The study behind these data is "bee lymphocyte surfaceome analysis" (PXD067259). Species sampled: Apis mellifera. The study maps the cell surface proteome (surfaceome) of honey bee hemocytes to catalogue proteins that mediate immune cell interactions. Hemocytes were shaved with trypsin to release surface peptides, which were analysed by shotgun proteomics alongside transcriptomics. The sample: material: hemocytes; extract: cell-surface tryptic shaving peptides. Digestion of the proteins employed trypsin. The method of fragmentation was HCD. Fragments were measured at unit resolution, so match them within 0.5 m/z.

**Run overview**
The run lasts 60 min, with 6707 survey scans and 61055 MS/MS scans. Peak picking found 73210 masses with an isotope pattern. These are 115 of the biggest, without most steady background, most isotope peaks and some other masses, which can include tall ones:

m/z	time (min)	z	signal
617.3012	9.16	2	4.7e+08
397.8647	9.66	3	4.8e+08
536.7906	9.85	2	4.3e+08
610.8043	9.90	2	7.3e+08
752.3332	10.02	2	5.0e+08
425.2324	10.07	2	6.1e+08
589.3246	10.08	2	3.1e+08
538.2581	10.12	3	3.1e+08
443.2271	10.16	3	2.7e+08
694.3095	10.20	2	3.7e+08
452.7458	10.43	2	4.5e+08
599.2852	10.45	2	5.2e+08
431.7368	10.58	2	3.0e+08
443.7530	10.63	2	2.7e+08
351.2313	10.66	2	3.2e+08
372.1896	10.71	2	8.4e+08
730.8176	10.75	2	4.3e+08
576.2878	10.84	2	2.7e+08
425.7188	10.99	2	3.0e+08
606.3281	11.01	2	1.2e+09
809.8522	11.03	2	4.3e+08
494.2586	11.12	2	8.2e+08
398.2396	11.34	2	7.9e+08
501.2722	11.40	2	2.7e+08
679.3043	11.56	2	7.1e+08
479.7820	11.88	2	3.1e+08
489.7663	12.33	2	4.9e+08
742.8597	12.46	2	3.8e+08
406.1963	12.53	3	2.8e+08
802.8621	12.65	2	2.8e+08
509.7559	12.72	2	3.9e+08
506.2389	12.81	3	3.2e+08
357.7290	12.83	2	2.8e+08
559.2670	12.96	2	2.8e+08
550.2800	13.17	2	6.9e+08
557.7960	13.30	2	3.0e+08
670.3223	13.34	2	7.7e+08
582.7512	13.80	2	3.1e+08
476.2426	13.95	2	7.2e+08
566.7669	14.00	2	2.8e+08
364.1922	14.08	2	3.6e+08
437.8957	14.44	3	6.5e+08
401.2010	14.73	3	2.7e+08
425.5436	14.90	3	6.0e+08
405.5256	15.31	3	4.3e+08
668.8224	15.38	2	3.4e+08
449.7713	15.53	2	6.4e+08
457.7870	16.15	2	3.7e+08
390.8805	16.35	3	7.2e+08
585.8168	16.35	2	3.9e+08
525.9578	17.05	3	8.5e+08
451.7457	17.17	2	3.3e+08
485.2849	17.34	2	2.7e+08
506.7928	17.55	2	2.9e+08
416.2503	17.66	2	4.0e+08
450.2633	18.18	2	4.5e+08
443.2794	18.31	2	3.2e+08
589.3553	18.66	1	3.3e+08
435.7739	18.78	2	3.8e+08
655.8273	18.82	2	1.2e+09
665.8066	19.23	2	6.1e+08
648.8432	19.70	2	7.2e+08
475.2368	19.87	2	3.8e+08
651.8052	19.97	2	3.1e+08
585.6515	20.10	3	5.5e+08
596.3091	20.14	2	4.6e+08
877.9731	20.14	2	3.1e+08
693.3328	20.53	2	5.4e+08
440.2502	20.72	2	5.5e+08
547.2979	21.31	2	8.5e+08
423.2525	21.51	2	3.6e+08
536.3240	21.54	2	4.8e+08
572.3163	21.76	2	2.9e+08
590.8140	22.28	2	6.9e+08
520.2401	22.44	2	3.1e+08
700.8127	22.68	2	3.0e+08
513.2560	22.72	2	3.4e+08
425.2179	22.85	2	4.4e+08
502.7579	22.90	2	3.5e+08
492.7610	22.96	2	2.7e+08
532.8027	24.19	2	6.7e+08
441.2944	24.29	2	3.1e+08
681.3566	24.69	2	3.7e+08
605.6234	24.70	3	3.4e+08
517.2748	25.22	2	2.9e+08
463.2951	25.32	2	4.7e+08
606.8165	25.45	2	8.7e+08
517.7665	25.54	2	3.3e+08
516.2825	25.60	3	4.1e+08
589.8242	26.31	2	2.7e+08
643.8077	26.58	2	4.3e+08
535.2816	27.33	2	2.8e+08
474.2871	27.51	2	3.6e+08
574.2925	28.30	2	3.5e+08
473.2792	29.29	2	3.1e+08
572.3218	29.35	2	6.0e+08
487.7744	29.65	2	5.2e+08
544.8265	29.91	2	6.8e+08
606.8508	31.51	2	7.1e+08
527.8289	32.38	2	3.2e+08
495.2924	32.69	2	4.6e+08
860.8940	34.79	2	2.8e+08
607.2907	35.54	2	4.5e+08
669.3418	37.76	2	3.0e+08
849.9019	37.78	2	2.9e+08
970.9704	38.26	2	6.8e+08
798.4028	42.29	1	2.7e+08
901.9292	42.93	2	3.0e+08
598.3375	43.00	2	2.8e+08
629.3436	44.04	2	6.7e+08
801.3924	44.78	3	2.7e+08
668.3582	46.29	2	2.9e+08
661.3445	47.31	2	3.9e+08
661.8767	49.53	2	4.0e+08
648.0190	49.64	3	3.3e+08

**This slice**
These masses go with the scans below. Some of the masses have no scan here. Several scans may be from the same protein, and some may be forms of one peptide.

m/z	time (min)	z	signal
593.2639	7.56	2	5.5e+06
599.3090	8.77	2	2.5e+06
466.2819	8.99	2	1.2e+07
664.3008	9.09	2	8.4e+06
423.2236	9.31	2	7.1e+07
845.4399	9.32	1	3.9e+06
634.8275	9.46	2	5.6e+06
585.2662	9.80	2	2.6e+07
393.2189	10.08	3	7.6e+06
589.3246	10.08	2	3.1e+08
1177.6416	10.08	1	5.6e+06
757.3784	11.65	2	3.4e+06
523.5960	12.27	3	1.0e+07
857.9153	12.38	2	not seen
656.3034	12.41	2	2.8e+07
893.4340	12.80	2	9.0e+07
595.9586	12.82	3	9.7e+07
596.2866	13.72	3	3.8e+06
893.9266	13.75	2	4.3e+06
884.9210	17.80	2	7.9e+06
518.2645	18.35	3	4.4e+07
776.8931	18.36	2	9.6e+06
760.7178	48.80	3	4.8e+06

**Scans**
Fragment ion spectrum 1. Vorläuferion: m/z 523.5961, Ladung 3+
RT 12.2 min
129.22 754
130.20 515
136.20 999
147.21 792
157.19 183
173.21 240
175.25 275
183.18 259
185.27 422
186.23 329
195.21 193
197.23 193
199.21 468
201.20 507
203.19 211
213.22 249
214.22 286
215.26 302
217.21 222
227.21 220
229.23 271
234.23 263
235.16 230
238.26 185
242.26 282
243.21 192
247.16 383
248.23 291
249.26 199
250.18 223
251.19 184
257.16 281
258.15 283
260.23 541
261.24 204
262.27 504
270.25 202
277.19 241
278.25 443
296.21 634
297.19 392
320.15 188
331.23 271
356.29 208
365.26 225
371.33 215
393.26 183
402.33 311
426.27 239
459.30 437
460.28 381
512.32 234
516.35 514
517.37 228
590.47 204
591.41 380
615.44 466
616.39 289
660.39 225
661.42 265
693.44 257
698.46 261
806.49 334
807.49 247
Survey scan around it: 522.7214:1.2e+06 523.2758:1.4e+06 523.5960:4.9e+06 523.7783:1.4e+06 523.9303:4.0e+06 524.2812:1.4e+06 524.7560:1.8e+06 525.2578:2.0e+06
Candidate sequences:
  ASHPPTSEM[+15.9949]VNAAIK | 0.99
Fragment assignments: 147.21 y1; 260.23 y2; 331.23 y3; 402.33 y4; 516.35 y5; 615.44 y6; 296.21 b3; 393.26 b4; 197.23 b4++; 591.41 b6; 242.26 y2-H2O; 660.39 b7-H2O; 365.26 a4; 517.37 y5 M+1

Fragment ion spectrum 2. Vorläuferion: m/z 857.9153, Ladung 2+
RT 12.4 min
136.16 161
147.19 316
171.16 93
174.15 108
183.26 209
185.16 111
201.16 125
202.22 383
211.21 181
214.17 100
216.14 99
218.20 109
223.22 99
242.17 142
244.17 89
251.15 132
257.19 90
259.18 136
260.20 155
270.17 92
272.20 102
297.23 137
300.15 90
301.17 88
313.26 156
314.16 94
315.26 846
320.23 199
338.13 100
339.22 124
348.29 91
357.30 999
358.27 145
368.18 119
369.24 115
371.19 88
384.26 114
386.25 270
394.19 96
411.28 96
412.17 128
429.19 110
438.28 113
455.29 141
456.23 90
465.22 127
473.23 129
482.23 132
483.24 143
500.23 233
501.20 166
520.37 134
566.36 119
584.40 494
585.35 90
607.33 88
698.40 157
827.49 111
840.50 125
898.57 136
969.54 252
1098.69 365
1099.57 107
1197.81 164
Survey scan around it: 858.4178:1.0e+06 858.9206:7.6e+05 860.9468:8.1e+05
Candidate sequences:
  NSGSTAVEAAENPTAPAK | 0.99
Fragment assignments: 147.19 y1; 218.20 y2; 315.26 y3; 386.25 y4; 584.40 y6; 698.40 y7; 827.49 y8; 898.57 y9; 969.54 y10; 1098.69 y11; 1197.81 y12; 202.22 b2; 259.18 b3; 201.16 y2-NH3; 297.23 y3-H2O; 566.36 y6-H2O; 185.16 b2-NH3; 242.17 b3-NH3; 429.19 b5-H2O; 500.23 b6-H2O; 174.15 a2; 585.35 y6 M+1; 1099.57 y11 M+1

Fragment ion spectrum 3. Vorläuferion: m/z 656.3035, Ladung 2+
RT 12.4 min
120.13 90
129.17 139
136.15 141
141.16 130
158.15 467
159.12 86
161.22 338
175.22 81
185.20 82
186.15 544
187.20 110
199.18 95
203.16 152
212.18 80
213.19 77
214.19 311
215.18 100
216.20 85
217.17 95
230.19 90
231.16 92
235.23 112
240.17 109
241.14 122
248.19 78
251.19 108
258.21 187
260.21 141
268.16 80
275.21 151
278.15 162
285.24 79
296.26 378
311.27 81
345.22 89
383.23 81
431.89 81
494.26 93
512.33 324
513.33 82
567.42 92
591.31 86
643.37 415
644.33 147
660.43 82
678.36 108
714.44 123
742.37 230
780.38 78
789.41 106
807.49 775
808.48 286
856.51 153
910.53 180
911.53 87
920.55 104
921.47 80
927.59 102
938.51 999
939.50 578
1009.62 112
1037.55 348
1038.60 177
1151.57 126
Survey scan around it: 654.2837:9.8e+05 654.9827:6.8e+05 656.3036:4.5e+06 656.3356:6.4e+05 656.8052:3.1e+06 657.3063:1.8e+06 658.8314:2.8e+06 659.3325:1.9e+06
Candidate sequences:
  ASHPPTSEMVNAA | 0.99
Fragment assignments: 161.22 y2; 275.21 y3; 296.26 b3; 591.31 b6; 678.36 b7; 807.49 b8; 938.51 b9; 1037.55 b10; 1151.57 b11; 258.21 y3-NH3; 141.16 b2-H2O; 278.15 b3-H2O; 660.43 b7-H2O; 789.41 b8-H2O; 920.55 b9-H2O; 268.16 a3; 910.53 a9; 1009.62 a10; 808.48 b8 M+1; 939.50 b9 M+1; 1038.60 b10 M+1

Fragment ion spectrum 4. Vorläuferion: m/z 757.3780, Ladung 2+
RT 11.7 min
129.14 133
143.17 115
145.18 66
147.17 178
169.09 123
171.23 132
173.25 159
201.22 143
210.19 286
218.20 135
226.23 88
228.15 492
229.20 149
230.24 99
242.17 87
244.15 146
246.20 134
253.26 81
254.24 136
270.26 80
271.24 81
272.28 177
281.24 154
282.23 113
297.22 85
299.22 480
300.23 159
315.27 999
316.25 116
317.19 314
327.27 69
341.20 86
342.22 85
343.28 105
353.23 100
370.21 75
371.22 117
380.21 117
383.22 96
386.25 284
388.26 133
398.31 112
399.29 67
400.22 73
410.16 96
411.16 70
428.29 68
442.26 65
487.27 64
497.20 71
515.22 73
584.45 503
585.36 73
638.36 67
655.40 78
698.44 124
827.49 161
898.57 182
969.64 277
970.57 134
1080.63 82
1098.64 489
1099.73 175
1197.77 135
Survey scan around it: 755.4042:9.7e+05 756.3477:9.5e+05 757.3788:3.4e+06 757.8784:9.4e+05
Against scan 2, the neutral mass is about 201.07 Da lighter. The peaks in common include scan 2's y4, y6, y7, y8, y9, y10, y11 and y12.
Candidate sequences:
  GSTAVEAAENPTAPAK | 0.99
Fragment assignments: 147.17 y1; 315.27 y3; 386.25 y4; 487.27 y5; 584.45 y6; 698.44 y7; 827.49 y8; 898.57 y9; 969.64 y10; 1098.64 y11; 1197.77 y12; 145.18 b2; 246.20 b3; 317.19 b4; 129.14 y1-H2O; 201.22 y2-NH3; 297.22 y3-H2O; 1080.63 y11-H2O; 228.15 b3-H2O; 299.22 b4-H2O; 398.31 b5-H2O; 388.26 a5; 218.20 y2 or a3; 585.36 y6 M+1; 970.57 y10 M+1; 1099.73 y11 M+1

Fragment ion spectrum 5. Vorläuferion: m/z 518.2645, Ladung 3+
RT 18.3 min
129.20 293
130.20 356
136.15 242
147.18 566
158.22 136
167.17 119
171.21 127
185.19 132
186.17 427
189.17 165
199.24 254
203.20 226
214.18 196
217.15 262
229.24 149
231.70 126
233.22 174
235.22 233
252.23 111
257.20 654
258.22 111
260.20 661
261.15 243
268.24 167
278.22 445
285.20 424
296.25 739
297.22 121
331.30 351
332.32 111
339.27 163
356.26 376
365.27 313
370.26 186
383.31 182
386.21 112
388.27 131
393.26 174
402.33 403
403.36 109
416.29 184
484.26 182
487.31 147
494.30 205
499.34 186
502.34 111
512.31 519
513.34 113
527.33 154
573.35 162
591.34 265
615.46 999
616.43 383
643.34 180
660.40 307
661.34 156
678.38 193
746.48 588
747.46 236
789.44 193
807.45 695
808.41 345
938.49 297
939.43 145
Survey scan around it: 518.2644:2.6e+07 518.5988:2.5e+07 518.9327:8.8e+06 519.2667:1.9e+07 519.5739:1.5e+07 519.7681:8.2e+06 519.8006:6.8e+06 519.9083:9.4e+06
Compared with scan 1, this peptide measures about 15.99 Da lighter. Shared peaks include scan 1's b4, b6, y1, y2, y3, y4 and y6.
Candidate sequences:
  ASHPPTSEMVNAAIK | 0.99
Fragment assignments: 147.18 y1; 260.20 y2; 331.30 y3; 402.33 y4; 615.46 y6; 746.48 y7; 393.26 b4; 591.34 b6; 678.38 b7; 807.45 b8; 938.49 b9; 129.20 y1-H2O; 499.34 y5-NH3; 278.22 b3-H2O; 573.35 b6-H2O; 789.44 b8-H2O; 268.24 a3; 296.25 b3 or b6++; 512.31 precursor-H2O+++; 403.36 y4 M+1; 616.43 y6 M+1; 747.46 y7 M+1; 808.41 b8 M+1; 939.43 b9 M+1

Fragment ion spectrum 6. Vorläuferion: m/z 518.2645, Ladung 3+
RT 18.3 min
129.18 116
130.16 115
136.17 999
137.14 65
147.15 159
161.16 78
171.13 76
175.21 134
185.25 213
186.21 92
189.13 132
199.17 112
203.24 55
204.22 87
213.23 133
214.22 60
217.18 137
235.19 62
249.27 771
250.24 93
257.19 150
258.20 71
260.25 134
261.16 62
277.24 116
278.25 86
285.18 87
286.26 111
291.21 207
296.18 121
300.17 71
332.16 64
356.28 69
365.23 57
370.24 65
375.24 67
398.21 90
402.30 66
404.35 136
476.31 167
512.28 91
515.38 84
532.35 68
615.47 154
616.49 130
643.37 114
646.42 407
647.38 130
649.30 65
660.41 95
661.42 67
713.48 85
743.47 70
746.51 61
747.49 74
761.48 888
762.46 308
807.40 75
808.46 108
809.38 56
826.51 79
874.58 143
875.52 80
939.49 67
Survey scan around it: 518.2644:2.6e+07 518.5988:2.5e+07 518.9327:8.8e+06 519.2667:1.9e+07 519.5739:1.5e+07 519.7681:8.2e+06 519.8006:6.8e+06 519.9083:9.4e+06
Same precursor as scan 5 and at about the same time. The peaks in common include that scan's b8, y1, y2, y4, y6 and y7.
Candidate sequences:
  ASHPPTSEMVNAAIK | 0.99
Fragment assignments: 147.15 y1; 260.25 y2; 402.30 y4; 615.47 y6; 746.51 y7; 532.35 y10++; 296.18 b3; 807.40 b8; 404.35 b8++; 129.18 y1-H2O; 375.24 b4-H2O

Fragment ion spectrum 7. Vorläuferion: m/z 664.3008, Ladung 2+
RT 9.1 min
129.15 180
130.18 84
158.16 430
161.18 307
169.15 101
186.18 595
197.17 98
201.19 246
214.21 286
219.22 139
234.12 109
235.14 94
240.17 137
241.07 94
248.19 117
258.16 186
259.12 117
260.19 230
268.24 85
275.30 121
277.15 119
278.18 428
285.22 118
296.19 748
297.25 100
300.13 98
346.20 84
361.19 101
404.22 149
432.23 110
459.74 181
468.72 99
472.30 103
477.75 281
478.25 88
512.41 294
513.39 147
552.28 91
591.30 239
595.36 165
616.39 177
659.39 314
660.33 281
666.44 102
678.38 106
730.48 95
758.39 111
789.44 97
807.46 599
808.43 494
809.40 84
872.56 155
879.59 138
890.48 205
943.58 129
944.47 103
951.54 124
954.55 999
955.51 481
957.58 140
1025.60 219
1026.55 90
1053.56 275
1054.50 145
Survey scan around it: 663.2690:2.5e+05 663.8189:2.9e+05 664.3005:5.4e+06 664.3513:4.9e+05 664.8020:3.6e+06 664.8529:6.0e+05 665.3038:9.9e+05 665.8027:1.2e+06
Relative to scan 3, the neutral mass is about 15.99 Da heavier. Shared peaks include that scan's b3, b6, b7, b8, y2 and y3. Shifted by that mass: scan 3's b9 to 954.55, b10 to 1053.56.
Candidate sequences:
  ASHPPTSEM[+15.9949]VNAA | 0.99
Fragment assignments: 161.18 y2; 275.30 y3; 296.19 b3; 591.30 b6; 678.38 b7; 807.46 b8; 954.55 b9; 1053.56 b10; 258.16 y3-NH3; 278.18 b3-H2O; 472.30 b5-H2O; 789.44 b8-H2O; 268.24 a3; 955.51 b9 M+1; 1054.50 b10 M+1

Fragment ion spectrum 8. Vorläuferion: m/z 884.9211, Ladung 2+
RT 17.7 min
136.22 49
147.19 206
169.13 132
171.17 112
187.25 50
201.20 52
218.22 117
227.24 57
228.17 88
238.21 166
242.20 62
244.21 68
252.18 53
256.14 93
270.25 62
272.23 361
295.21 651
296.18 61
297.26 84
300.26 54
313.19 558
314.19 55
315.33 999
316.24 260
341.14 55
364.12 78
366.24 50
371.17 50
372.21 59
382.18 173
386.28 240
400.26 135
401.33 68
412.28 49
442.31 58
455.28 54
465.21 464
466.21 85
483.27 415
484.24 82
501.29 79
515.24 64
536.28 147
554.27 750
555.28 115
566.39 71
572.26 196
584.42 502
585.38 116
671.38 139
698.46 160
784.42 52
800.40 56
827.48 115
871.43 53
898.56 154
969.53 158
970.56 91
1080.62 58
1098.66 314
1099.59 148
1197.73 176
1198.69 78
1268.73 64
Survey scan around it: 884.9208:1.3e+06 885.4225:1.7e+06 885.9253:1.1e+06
Relative to scan 2, this peptide measures about 54.01 Da heavier. Shared peaks include scan 2's y4, y6, y7, y8, y9, y10, y11 and y12. Shifted by that mass: scan 2's b2 to 256.14 (b3 here), b3 to 313.19 (b4 here).
Candidate sequences:
  AN[-17.0265]SGSTAVEAAENPTAPAK | 0.70
Fragment assignments: 147.19 y1; 218.22 y2; 315.33 y3; 386.28 y4; 584.42 y6; 698.46 y7; 827.48 y8; 898.56 y9; 969.53 y10; 1098.66 y11; 1197.73 y12; 1268.73 y13; 169.13 b2; 256.14 b3; 313.19 b4; 400.26 b5; 501.29 b6; 572.26 b7; 671.38 b8; 800.40 b9; 871.43 b10; 201.20 y2-NH3; 297.26 y3-H2O; 566.39 y6-H2O; 1080.62 y11-H2O; 238.21 b3-H2O; 295.21 b4-H2O; 382.18 b5-H2O; 483.27 b6-H2O; 554.27 b7-H2O; 228.17 a3; 372.21 a5; 585.38 y6 M+1; 970.56 y10 M+1; 1099.59 y11 M+1; 1198.69 y12 M+1

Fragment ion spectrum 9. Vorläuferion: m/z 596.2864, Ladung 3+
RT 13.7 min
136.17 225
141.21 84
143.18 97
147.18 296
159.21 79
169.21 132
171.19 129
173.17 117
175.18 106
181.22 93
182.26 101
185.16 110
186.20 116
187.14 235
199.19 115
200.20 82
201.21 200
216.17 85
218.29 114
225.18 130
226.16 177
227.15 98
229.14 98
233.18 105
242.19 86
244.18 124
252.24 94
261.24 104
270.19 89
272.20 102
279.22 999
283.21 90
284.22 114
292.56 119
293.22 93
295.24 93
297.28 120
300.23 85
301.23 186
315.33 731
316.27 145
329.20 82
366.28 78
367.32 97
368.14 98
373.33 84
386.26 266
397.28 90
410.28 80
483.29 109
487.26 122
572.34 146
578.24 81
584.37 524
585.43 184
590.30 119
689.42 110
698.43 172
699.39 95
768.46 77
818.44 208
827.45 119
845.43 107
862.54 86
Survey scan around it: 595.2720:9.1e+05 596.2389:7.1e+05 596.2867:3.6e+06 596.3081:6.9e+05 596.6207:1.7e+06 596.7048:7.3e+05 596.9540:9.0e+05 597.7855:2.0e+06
Relative to scan 2, the neutral mass is about 72.02 Da heavier. Recurring here: that scan's y1, y2, y3, y4, y6, y7 and y8.
Candidate sequences:
  AN[+0.9840]SGSTAVEAAENPTAPAK | 0.85
Fragment assignments: 147.18 y1; 218.29 y2; 315.33 y3; 386.26 y4; 487.26 y5; 584.37 y6; 698.43 y7; 827.45 y8; 187.14 b2; 590.30 b7; 689.42 b8; 818.44 b9; 201.21 y2-NH3; 297.28 y3-H2O; 159.21 a2; 585.43 y6 M+1; 699.39 y7 M+1

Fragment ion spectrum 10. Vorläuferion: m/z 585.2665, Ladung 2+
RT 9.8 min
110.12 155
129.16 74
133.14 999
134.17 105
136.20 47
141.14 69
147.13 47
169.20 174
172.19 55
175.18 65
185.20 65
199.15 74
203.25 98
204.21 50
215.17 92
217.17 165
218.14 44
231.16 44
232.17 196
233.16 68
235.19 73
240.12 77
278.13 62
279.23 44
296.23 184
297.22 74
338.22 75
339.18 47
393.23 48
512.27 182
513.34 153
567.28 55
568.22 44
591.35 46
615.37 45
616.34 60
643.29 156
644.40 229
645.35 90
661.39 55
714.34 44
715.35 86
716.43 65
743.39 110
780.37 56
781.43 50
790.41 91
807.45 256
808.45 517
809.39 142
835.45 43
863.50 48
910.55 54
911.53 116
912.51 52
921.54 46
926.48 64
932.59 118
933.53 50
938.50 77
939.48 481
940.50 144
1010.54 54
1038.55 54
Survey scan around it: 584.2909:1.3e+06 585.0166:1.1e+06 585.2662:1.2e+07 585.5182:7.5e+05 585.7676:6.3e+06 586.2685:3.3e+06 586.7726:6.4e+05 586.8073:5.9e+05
Relative to scan 3, this peptide measures about 142.07 Da lighter. Recurring here: scan 3's b3, b6, b8 and b9. Moved by the same mass: that scan's y3 to 133.14 (y1 here).
Candidate sequences:
  ASHPPTSEMVN | 0.99
Fragment assignments: 133.14 y1; 232.17 y2; 296.23 b3; 393.23 b4; 591.35 b6; 807.45 b8; 938.50 b9; 215.17 y2-NH3; 141.14 b2-H2O; 278.13 b3-H2O; 110.12 imm H

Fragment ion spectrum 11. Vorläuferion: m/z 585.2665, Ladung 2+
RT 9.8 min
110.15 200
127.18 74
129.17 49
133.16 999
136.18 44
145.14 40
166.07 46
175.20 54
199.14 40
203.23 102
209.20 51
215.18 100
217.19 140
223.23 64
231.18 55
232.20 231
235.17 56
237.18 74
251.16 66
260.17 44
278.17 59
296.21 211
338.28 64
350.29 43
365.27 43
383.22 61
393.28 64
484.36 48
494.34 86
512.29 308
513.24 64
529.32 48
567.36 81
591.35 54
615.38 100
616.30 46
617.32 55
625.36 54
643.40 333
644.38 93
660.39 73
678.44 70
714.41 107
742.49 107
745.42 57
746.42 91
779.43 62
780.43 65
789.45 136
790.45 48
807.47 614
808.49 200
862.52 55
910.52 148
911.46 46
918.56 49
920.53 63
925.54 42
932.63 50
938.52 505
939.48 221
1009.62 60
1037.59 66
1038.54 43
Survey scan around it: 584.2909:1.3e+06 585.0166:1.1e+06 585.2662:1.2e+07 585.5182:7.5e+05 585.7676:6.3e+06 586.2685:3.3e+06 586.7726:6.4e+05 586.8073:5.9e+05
The same precursor as scan 10 and at about the same time. Shared peaks include that scan's b3, b4, b6, b8, b9, y1 and y2.
Candidate sequences:
  ASHPPTSEMVN | 0.99
Fragment assignments: 133.16 y1; 232.20 y2; 296.21 b3; 393.28 b4; 591.35 b6; 678.44 b7; 807.47 b8; 938.52 b9; 1037.59 b10; 215.18 y2-NH3; 278.17 b3-H2O; 660.39 b7-H2O; 789.45 b8-H2O; 920.53 b9-H2O; 365.27 a4; 779.43 a8; 910.52 a9; 110.15 imm H; 790.45 b8-H2O M+1; 808.49 b8 M+1; 939.48 b9 M+1; 1038.54 b10 M+1

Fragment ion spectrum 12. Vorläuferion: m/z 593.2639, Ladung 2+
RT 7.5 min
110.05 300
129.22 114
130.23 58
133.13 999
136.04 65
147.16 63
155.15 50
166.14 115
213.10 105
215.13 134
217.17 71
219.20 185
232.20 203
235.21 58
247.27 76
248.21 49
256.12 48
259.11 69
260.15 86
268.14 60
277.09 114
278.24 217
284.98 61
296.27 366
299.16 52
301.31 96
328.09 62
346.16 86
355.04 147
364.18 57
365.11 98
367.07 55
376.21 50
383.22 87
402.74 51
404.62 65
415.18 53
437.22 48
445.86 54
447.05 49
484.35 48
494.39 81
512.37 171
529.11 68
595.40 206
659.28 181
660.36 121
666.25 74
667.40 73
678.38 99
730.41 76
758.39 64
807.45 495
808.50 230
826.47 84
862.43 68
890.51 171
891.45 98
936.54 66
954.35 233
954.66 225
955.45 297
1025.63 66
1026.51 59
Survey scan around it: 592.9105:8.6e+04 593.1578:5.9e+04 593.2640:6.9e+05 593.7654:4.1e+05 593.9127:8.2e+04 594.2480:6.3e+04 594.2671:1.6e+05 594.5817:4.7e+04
Relative to scan 10, the neutral mass is about 15.99 Da heavier. The peaks in common include that scan's b3, b8, y1 and y2. Shifted by that mass: that scan's b9 to 954.35.
Candidate sequences:
  ASHPPTSEM[+15.9949]VN | 0.99
Fragment assignments: 133.13 y1; 232.20 y2; 595.40 y5; 890.51 y8; 296.27 b3; 678.38 b7; 807.45 b8; 954.35 b9; 215.13 y2-NH3; 278.24 b3-H2O; 376.21 b4-NH3; 936.54 b9-H2O; 268.14 a3; 1025.63 a10; 110.05 imm H; 808.50 b8 M+1; 891.45 y8 M+1

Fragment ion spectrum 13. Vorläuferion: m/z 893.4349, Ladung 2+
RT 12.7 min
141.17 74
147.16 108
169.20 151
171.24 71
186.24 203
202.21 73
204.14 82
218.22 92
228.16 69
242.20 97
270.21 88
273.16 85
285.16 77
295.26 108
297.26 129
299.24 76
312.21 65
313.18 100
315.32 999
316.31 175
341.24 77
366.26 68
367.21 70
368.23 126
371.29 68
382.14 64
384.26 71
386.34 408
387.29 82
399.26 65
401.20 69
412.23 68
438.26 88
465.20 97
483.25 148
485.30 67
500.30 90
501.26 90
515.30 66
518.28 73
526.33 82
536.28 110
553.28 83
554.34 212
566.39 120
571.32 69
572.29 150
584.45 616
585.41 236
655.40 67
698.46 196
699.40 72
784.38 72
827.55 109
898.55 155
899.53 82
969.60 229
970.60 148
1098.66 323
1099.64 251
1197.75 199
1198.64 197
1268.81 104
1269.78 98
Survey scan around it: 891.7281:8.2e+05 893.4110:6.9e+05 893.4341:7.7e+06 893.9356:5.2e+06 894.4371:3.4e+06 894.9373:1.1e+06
Compared with scan 9, the neutral mass is about 0.98 Da lighter. Recurring here: that scan's y1, y2, y3, y4, y6, y7 and y8.
Candidate sequences:
  ANSGSTAVEAAENPTAPAK | 0.99
Fragment assignments: 147.16 y1; 218.22 y2; 315.32 y3; 386.34 y4; 584.45 y6; 698.46 y7; 827.55 y8; 898.55 y9; 969.60 y10; 485.30 y10++; 1098.66 y11; 1197.75 y12; 1268.81 y13; 186.24 b2; 273.16 b3; 518.28 b6; 297.26 y3-H2O; 368.23 y4-H2O; 566.39 y6-H2O; 169.20 b2-NH3; 312.21 b4-H2O; 313.18 b4-NH3; 399.26 b5-H2O; 500.30 b6-H2O; 501.26 b6-NH3; 571.32 b7-H2O; 572.29 b7-NH3; 387.29 y4 M+1; 585.41 y6 M+1; 699.40 y7 M+1; 899.53 y9 M+1; 970.60 y10 M+1; 1099.64 y11 M+1; 1269.78 y13 M+1

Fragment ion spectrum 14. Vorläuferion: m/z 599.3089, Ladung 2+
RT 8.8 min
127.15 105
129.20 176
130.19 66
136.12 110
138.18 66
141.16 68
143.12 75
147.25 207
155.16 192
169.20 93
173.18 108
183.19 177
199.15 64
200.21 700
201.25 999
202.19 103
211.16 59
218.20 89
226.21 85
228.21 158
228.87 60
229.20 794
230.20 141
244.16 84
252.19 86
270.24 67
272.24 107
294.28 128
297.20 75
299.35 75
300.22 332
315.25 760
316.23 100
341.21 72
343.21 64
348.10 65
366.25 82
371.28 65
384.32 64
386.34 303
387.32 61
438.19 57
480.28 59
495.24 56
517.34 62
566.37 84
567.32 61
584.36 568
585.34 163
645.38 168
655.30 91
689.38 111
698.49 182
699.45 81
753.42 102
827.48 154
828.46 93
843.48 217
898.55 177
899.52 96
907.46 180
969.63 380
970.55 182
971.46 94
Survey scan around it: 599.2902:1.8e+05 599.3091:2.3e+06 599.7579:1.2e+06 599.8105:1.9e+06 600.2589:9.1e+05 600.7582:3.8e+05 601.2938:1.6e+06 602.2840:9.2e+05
Compared with scan 4, this peptide measures about 316.14 Da lighter. Recurring here: scan 4's y1, y3, y4, y6, y7, y8, y9 and y10.
Candidate sequences:
  VEAAENPTAPAK | 0.99
Fragment assignments: 147.25 y1; 218.20 y2; 315.25 y3; 386.34 y4; 584.36 y6; 698.49 y7; 827.48 y8; 898.55 y9; 969.63 y10; 229.20 b2; 300.22 b3; 371.28 b4; 129.20 y1-H2O; 200.21 y2-H2O; 297.20 y3-H2O; 566.37 y6-H2O; 211.16 b2-H2O; 201.25 a2; 272.24 a3; 343.21 a4; 387.32 y4 M+1; 585.34 y6 M+1; 699.45 y7 M+1; 828.46 y8 M+1; 899.52 y9 M+1; 970.55 y10 M+1

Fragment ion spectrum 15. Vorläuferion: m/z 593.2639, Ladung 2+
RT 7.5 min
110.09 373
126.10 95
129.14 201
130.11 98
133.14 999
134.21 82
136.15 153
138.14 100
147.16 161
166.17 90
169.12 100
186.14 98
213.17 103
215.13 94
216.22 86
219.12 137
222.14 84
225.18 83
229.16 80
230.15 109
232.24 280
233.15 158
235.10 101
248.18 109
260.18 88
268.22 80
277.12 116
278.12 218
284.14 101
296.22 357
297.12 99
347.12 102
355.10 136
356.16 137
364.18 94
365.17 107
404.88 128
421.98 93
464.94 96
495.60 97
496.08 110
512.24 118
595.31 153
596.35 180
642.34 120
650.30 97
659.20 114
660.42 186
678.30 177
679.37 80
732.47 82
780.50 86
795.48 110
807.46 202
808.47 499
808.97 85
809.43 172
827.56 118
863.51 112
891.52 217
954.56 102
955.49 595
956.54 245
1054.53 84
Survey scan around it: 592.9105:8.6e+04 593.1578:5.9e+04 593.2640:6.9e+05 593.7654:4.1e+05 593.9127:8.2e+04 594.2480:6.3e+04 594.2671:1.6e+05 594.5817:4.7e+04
The same precursor as scan 12 and at about the same time. Shared peaks include that scan's b3, b8, b9, y1, y2 and y5.
Candidate sequences:
  ASHPPTSEM[+15.9949]VN | 0.99
Fragment assignments: 133.14 y1; 232.24 y2; 595.31 y5; 296.22 b3; 807.46 b8; 954.56 b9; 215.13 y2-NH3; 278.12 b3-H2O; 660.42 b7-H2O; 268.22 a3; 365.17 a4; 678.30 b7 or y6-H2O; 110.09 imm H

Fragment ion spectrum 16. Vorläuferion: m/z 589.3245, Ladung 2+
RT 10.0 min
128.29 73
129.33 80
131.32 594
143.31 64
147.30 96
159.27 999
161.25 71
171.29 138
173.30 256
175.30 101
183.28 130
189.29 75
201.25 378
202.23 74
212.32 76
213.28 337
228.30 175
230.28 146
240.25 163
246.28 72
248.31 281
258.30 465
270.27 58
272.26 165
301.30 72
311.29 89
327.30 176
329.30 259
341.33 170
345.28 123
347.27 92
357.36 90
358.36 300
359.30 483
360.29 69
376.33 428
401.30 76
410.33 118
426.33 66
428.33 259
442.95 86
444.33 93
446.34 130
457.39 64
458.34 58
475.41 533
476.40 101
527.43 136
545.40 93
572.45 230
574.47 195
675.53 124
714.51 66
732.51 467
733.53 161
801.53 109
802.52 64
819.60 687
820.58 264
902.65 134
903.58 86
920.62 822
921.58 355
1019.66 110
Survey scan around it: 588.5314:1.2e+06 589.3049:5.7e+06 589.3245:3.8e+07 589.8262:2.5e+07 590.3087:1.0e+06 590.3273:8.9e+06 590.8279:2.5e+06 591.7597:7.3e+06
Candidate sequences:
  SAVTSGTVVQTK | 0.99
Fragment assignments: 147.30 y1; 248.31 y2; 376.33 y3; 475.41 y4; 574.47 y5; 675.53 y6; 732.51 y7; 819.60 y8; 410.33 y8++; 920.62 y9; 1019.66 y10; 159.27 b2; 258.30 b3; 359.30 b4; 446.34 b5; 457.39 y4-H2O; 714.51 y7-H2O; 801.53 y8-H2O; 401.30 y8-H2O++; 240.25 b3-H2O; 341.33 b4-H2O; 428.33 b5-H2O; 131.32 a2; 230.28 a3 or y2-H2O; 902.65 y9-H2O or a10; 360.29 b4 M+1; 476.40 y4 M+1; 733.53 y7 M+1; 820.58 y8 M+1; 921.58 y9 M+1

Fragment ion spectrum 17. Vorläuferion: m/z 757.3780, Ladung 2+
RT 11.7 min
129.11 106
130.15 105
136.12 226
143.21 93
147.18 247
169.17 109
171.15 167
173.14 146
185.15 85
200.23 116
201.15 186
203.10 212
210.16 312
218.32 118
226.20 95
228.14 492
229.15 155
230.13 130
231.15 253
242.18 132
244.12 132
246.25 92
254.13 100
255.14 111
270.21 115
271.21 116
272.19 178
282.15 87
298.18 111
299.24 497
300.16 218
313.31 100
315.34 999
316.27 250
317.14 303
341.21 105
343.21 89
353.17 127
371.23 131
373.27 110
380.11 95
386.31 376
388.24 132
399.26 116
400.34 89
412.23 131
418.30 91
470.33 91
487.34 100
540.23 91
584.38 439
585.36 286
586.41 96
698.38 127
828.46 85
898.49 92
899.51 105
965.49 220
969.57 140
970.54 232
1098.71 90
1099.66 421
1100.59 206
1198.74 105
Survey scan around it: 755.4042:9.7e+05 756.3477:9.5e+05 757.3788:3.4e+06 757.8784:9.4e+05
The same precursor as scan 4 and at about the same time. The peaks in common include that scan's y3, y4, y5, y6, y7, y9, y10 and y11.
Candidate sequences:
  GSTAVEAAENPTAPAK | 0.99
Fragment assignments: 147.18 y1; 315.34 y3; 386.31 y4; 487.34 y5; 584.38 y6; 698.38 y7; 898.49 y9; 969.57 y10; 1098.71 y11; 246.25 b3; 317.14 b4; 129.11 y1-H2O; 200.23 y2-H2O; 201.15 y2-NH3; 470.33 y5-NH3; 228.14 b3-H2O; 299.24 b4-H2O; 388.24 a5; 218.32 y2 or a3

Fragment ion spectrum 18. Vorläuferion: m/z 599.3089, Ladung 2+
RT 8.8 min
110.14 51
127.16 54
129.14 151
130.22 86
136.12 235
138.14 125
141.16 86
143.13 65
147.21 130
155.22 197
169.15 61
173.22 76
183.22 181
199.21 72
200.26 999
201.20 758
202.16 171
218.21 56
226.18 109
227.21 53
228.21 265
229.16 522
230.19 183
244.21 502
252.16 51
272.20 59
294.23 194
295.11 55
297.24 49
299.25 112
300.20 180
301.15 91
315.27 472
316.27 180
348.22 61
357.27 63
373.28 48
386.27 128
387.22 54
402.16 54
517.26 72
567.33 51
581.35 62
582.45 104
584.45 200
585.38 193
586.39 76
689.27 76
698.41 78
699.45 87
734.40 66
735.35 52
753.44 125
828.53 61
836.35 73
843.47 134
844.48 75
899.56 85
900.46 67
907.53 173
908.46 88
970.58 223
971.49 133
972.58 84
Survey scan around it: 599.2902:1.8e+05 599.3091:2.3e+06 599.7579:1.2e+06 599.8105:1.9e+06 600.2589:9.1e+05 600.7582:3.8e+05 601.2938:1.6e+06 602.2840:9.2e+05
The same precursor as scan 14 and at about the same time. Recurring here: that scan's b2, b3, y1, y2, y3, y4, y6 and y7.
Candidate sequences:
  VEAAENPTAPAK | 0.99
Fragment assignments: 147.21 y1; 218.21 y2; 315.27 y3; 386.27 y4; 584.45 y6; 698.41 y7; 229.16 b2; 300.20 b3; 129.14 y1-H2O; 200.26 y2-H2O; 297.24 y3-H2O; 567.33 y6-NH3; 272.20 a3

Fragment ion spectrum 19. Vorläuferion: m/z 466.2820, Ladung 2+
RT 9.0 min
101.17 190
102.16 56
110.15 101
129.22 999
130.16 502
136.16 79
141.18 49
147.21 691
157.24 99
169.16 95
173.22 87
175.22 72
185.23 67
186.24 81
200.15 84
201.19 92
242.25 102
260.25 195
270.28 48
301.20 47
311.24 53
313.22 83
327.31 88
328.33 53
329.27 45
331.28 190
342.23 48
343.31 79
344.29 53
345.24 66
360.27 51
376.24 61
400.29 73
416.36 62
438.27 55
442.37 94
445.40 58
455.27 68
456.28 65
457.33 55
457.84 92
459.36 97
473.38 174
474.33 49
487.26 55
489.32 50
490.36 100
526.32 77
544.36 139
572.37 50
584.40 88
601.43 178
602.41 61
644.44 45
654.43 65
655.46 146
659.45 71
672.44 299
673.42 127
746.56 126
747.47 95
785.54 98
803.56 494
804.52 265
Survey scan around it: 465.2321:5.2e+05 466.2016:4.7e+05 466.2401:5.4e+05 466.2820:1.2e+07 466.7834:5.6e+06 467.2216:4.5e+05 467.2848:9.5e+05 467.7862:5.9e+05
Candidate sequences:
  KGSSLQAIK | 0.99
Fragment assignments: 147.21 y1; 260.25 y2; 331.28 y3; 459.36 y4; 572.37 y5; 659.45 y6; 746.56 y7; 803.56 y8; 186.24 b2; 360.27 b4; 473.38 b5; 601.43 b6; 672.44 b7; 785.54 b8; 129.22 y1-H2O; 242.25 y2-H2O; 313.22 y3-H2O; 442.37 y4-NH3; 169.16 b2-NH3; 342.23 b4-H2O; 343.31 b4-NH3; 455.27 b5-H2O; 584.40 b6-NH3; 654.43 b7-H2O; 655.46 b7-NH3; 101.17 a1; 445.40 a5; 644.44 a7; 474.33 b5 M+1; 602.41 b6 M+1; 673.42 b7 M+1; 804.52 y8 M+1

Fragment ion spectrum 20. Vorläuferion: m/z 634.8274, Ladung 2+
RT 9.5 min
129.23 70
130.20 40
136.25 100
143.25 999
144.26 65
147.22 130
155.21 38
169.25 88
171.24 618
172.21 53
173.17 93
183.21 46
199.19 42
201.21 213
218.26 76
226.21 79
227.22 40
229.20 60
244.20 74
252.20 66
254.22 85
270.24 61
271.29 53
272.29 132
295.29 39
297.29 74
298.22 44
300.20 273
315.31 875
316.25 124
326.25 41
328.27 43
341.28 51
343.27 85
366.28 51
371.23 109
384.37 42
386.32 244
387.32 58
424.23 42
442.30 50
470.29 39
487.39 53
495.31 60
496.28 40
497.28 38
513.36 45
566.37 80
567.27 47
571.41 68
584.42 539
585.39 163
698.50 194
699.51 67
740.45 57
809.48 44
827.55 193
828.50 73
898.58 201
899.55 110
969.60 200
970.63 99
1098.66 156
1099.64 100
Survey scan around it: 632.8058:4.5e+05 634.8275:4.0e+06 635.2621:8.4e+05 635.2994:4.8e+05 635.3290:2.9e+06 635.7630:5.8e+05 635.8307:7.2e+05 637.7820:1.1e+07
Relative to scan 14, the neutral mass is about 71.04 Da heavier. Recurring here: scan 14's y2, y3, y4, y6, y7, y8, y9 and y10. Moved by the same mass: that scan's b2 to 300.20 (b3 here), b3 to 371.23 (b4 here), b4 to 442.30 (b5 here).
Candidate sequences:
  AVEAAENPTAPAK | 0.99
Fragment assignments: 147.22 y1; 218.26 y2; 315.31 y3; 386.32 y4; 487.39 y5; 584.42 y6; 698.50 y7; 827.55 y8; 898.58 y9; 969.60 y10; 1098.66 y11; 171.24 b2; 300.20 b3; 371.23 b4; 442.30 b5; 571.41 b6; 129.23 y1-H2O; 201.21 y2-NH3; 297.29 y3-H2O; 470.29 y5-NH3; 566.37 y6-H2O; 809.48 y8-H2O; 424.23 b5-H2O; 143.25 a2; 272.29 a3; 343.27 a4; 387.32 y4 M+1; 585.39 y6 M+1; 699.51 y7 M+1; 828.50 y8 M+1; 899.55 y9 M+1; 970.63 y10 M+1; 1099.64 y11 M+1

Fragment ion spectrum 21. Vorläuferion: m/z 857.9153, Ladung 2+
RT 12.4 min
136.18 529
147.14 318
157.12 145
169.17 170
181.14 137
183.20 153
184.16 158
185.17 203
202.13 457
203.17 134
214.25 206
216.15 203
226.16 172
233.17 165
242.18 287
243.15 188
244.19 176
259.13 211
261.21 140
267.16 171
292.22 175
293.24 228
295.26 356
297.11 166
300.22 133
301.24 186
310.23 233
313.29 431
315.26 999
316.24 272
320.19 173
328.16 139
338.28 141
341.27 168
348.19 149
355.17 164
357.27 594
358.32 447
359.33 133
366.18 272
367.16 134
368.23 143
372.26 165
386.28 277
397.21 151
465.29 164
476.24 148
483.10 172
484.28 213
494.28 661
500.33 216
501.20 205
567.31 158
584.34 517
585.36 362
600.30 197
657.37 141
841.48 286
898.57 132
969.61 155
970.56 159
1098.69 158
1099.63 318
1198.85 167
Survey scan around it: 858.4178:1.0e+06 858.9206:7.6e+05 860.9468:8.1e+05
The same precursor as scan 2 and at about the same time. Recurring here: scan 2's b3, y1, y3, y4, y6, y9, y10 and y11.
Candidate sequences:
  NSGSTAVEAAENPTAPAK | 0.99
Fragment assignments: 147.14 y1; 315.26 y3; 386.28 y4; 584.34 y6; 898.57 y9; 969.61 y10; 1098.69 y11; 202.13 b2; 259.13 b3; 368.23 y4-H2O; 567.31 y6-NH3; 184.16 b2-H2O; 185.17 b2-NH3; 242.18 b3-NH3; 328.16 b4-H2O; 500.33 b6-H2O; 600.30 b7-NH3

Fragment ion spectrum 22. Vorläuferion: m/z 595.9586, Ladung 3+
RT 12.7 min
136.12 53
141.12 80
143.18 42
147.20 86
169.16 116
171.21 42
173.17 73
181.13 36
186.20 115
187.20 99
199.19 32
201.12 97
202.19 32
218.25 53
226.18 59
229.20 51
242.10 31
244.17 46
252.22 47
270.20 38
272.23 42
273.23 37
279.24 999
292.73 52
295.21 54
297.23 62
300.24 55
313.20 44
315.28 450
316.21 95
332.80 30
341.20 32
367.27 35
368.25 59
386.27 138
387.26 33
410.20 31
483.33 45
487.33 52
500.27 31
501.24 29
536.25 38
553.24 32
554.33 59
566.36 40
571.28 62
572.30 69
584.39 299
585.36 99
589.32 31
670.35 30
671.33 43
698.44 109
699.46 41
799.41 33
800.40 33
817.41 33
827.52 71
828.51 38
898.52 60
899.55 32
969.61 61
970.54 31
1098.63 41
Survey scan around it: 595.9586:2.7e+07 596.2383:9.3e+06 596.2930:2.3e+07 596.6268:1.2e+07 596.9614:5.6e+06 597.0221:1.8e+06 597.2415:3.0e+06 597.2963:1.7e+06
The same neutral mass as scan 13, in a different charge state and at about the same time. Shared peaks include scan 13's y3, y4, y6, y7, y8, y9, y10 and y11.
Candidate sequences:
  ANSGSTAVEAAENPTAPAK | 0.99
Fragment assignments: 147.20 y1; 218.25 y2; 315.28 y3; 386.27 y4; 487.33 y5; 244.17 y5++; 584.39 y6; 292.73 y6++; 698.44 y7; 827.52 y8; 898.52 y9; 969.61 y10; 1098.63 y11; 186.20 b2; 589.32 b7; 817.41 b9; 201.12 y2-NH3; 297.23 y3-H2O; 368.25 y4-H2O; 566.36 y6-H2O; 169.16 b2-NH3; 313.20 b4-NH3; 500.27 b6-H2O; 571.28 b7-H2O; 572.30 b7-NH3; 670.35 b8-H2O; 671.33 b8-NH3; 799.41 b9-H2O; 387.26 y4 M+1; 585.36 y6 M+1; 699.46 y7 M+1; 828.51 y8 M+1; 899.55 y9 M+1; 970.54 y10 M+1

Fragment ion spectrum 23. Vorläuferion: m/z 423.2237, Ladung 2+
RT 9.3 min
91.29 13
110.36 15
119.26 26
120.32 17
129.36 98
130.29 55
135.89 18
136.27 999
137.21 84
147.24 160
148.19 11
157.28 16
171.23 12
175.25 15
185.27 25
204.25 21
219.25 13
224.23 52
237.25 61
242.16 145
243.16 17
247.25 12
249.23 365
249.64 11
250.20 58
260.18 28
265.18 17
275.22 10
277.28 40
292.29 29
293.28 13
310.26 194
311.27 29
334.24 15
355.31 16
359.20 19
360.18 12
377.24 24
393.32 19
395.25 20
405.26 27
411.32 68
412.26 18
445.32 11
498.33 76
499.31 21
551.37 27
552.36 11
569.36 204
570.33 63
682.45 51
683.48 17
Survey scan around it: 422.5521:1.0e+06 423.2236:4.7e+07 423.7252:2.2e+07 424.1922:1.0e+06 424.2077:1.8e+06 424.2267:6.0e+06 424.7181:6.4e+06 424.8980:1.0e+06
Candidate sequences:
  YIASTYK | 0.99
Fragment assignments: 147.24 y1; 310.26 y2; 411.32 y3; 498.33 y4; 569.36 y5; 682.45 y6; 277.28 b2; 292.29 y2-H2O; 551.37 y5-H2O; 260.18 b2-NH3; 249.23 a2; 412.26 y3 M+1; 499.31 y4 M+1; 570.33 y5 M+1; 683.48 y6 M+1

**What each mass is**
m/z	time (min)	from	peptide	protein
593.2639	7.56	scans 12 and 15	ASHPPTSEM[+15.9949]VN	Histone H1 (A0A7M7GF69)
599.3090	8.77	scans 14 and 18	VEAAENPTAPAK	Histone H1 (A0A7M7GF69)
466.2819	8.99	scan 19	KGSSLQAIK	Histone H1 (A0A7M7GF69)
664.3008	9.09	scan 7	ASHPPTSEM[+15.9949]VNAA	Histone H1 (A0A7M7GF69)
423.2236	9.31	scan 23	YIASTYK	Histone H1 (A0A7M7GF69)
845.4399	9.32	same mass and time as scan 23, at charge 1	YIASTYK	Histone H1 (A0A7M7GF69)
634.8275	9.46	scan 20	AVEAAENPTAPAK	Histone H1 (A0A7M7GF69)
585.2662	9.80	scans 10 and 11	ASHPPTSEMVN	Histone H1 (A0A7M7GF69)
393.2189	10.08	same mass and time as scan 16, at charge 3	SAVTSGTVVQTK	Histone H1 (A0A7M7GF69)
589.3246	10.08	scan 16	SAVTSGTVVQTK	Histone H1 (A0A7M7GF69)
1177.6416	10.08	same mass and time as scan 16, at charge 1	SAVTSGTVVQTK	Histone H1 (A0A7M7GF69)
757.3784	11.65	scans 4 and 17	GSTAVEAAENPTAPAK	Histone H1 (A0A7M7GF69)
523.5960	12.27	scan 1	ASHPPTSEM[+15.9949]VNAAIK	Histone H1 (A0A7M7GF69)
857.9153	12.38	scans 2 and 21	NSGSTAVEAAENPTAPAK	Histone H1 (A0A7M7GF69)
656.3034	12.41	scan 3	ASHPPTSEMVNAA	Histone H1 (A0A7M7GF69)
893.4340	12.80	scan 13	ANSGSTAVEAAENPTAPAK	Histone H1 (A0A7M7GF69)
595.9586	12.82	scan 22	ANSGSTAVEAAENPTAPAK	Histone H1 (A0A7M7GF69)
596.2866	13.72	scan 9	AN[+0.9840]SGSTAVEAAENPTAPAK	Histone H1 (A0A7M7GF69)
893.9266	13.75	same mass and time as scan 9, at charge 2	AN[+0.9840]SGSTAVEAAENPTAPAK	Histone H1 (A0A7M7GF69)
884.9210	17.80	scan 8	AN[-17.0265]SGSTAVEAAENPTAPAK (uncertain)	Histone H1 (A0A7M7GF69), if the peptide is right
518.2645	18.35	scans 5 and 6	ASHPPTSEMVNAAIK	Histone H1 (A0A7M7GF69)
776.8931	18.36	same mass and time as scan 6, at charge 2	ASHPPTSEMVNAAIK	Histone H1 (A0A7M7GF69)
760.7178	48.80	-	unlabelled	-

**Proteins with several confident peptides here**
- Scans 1, 2, 3, 4, 5, 6, 7, 9, 10, 11, 12, 13, 14, 15, 16, 17, 18, 19, 20, 21, 22 and 23: 11 peptides of Histone H1 (725238, A0A7M7GF69). These scans cover residues 5-23, 37-51, 57-65, 67-73 and 89-100 of its 224 residues. Scan 8 may belong here too.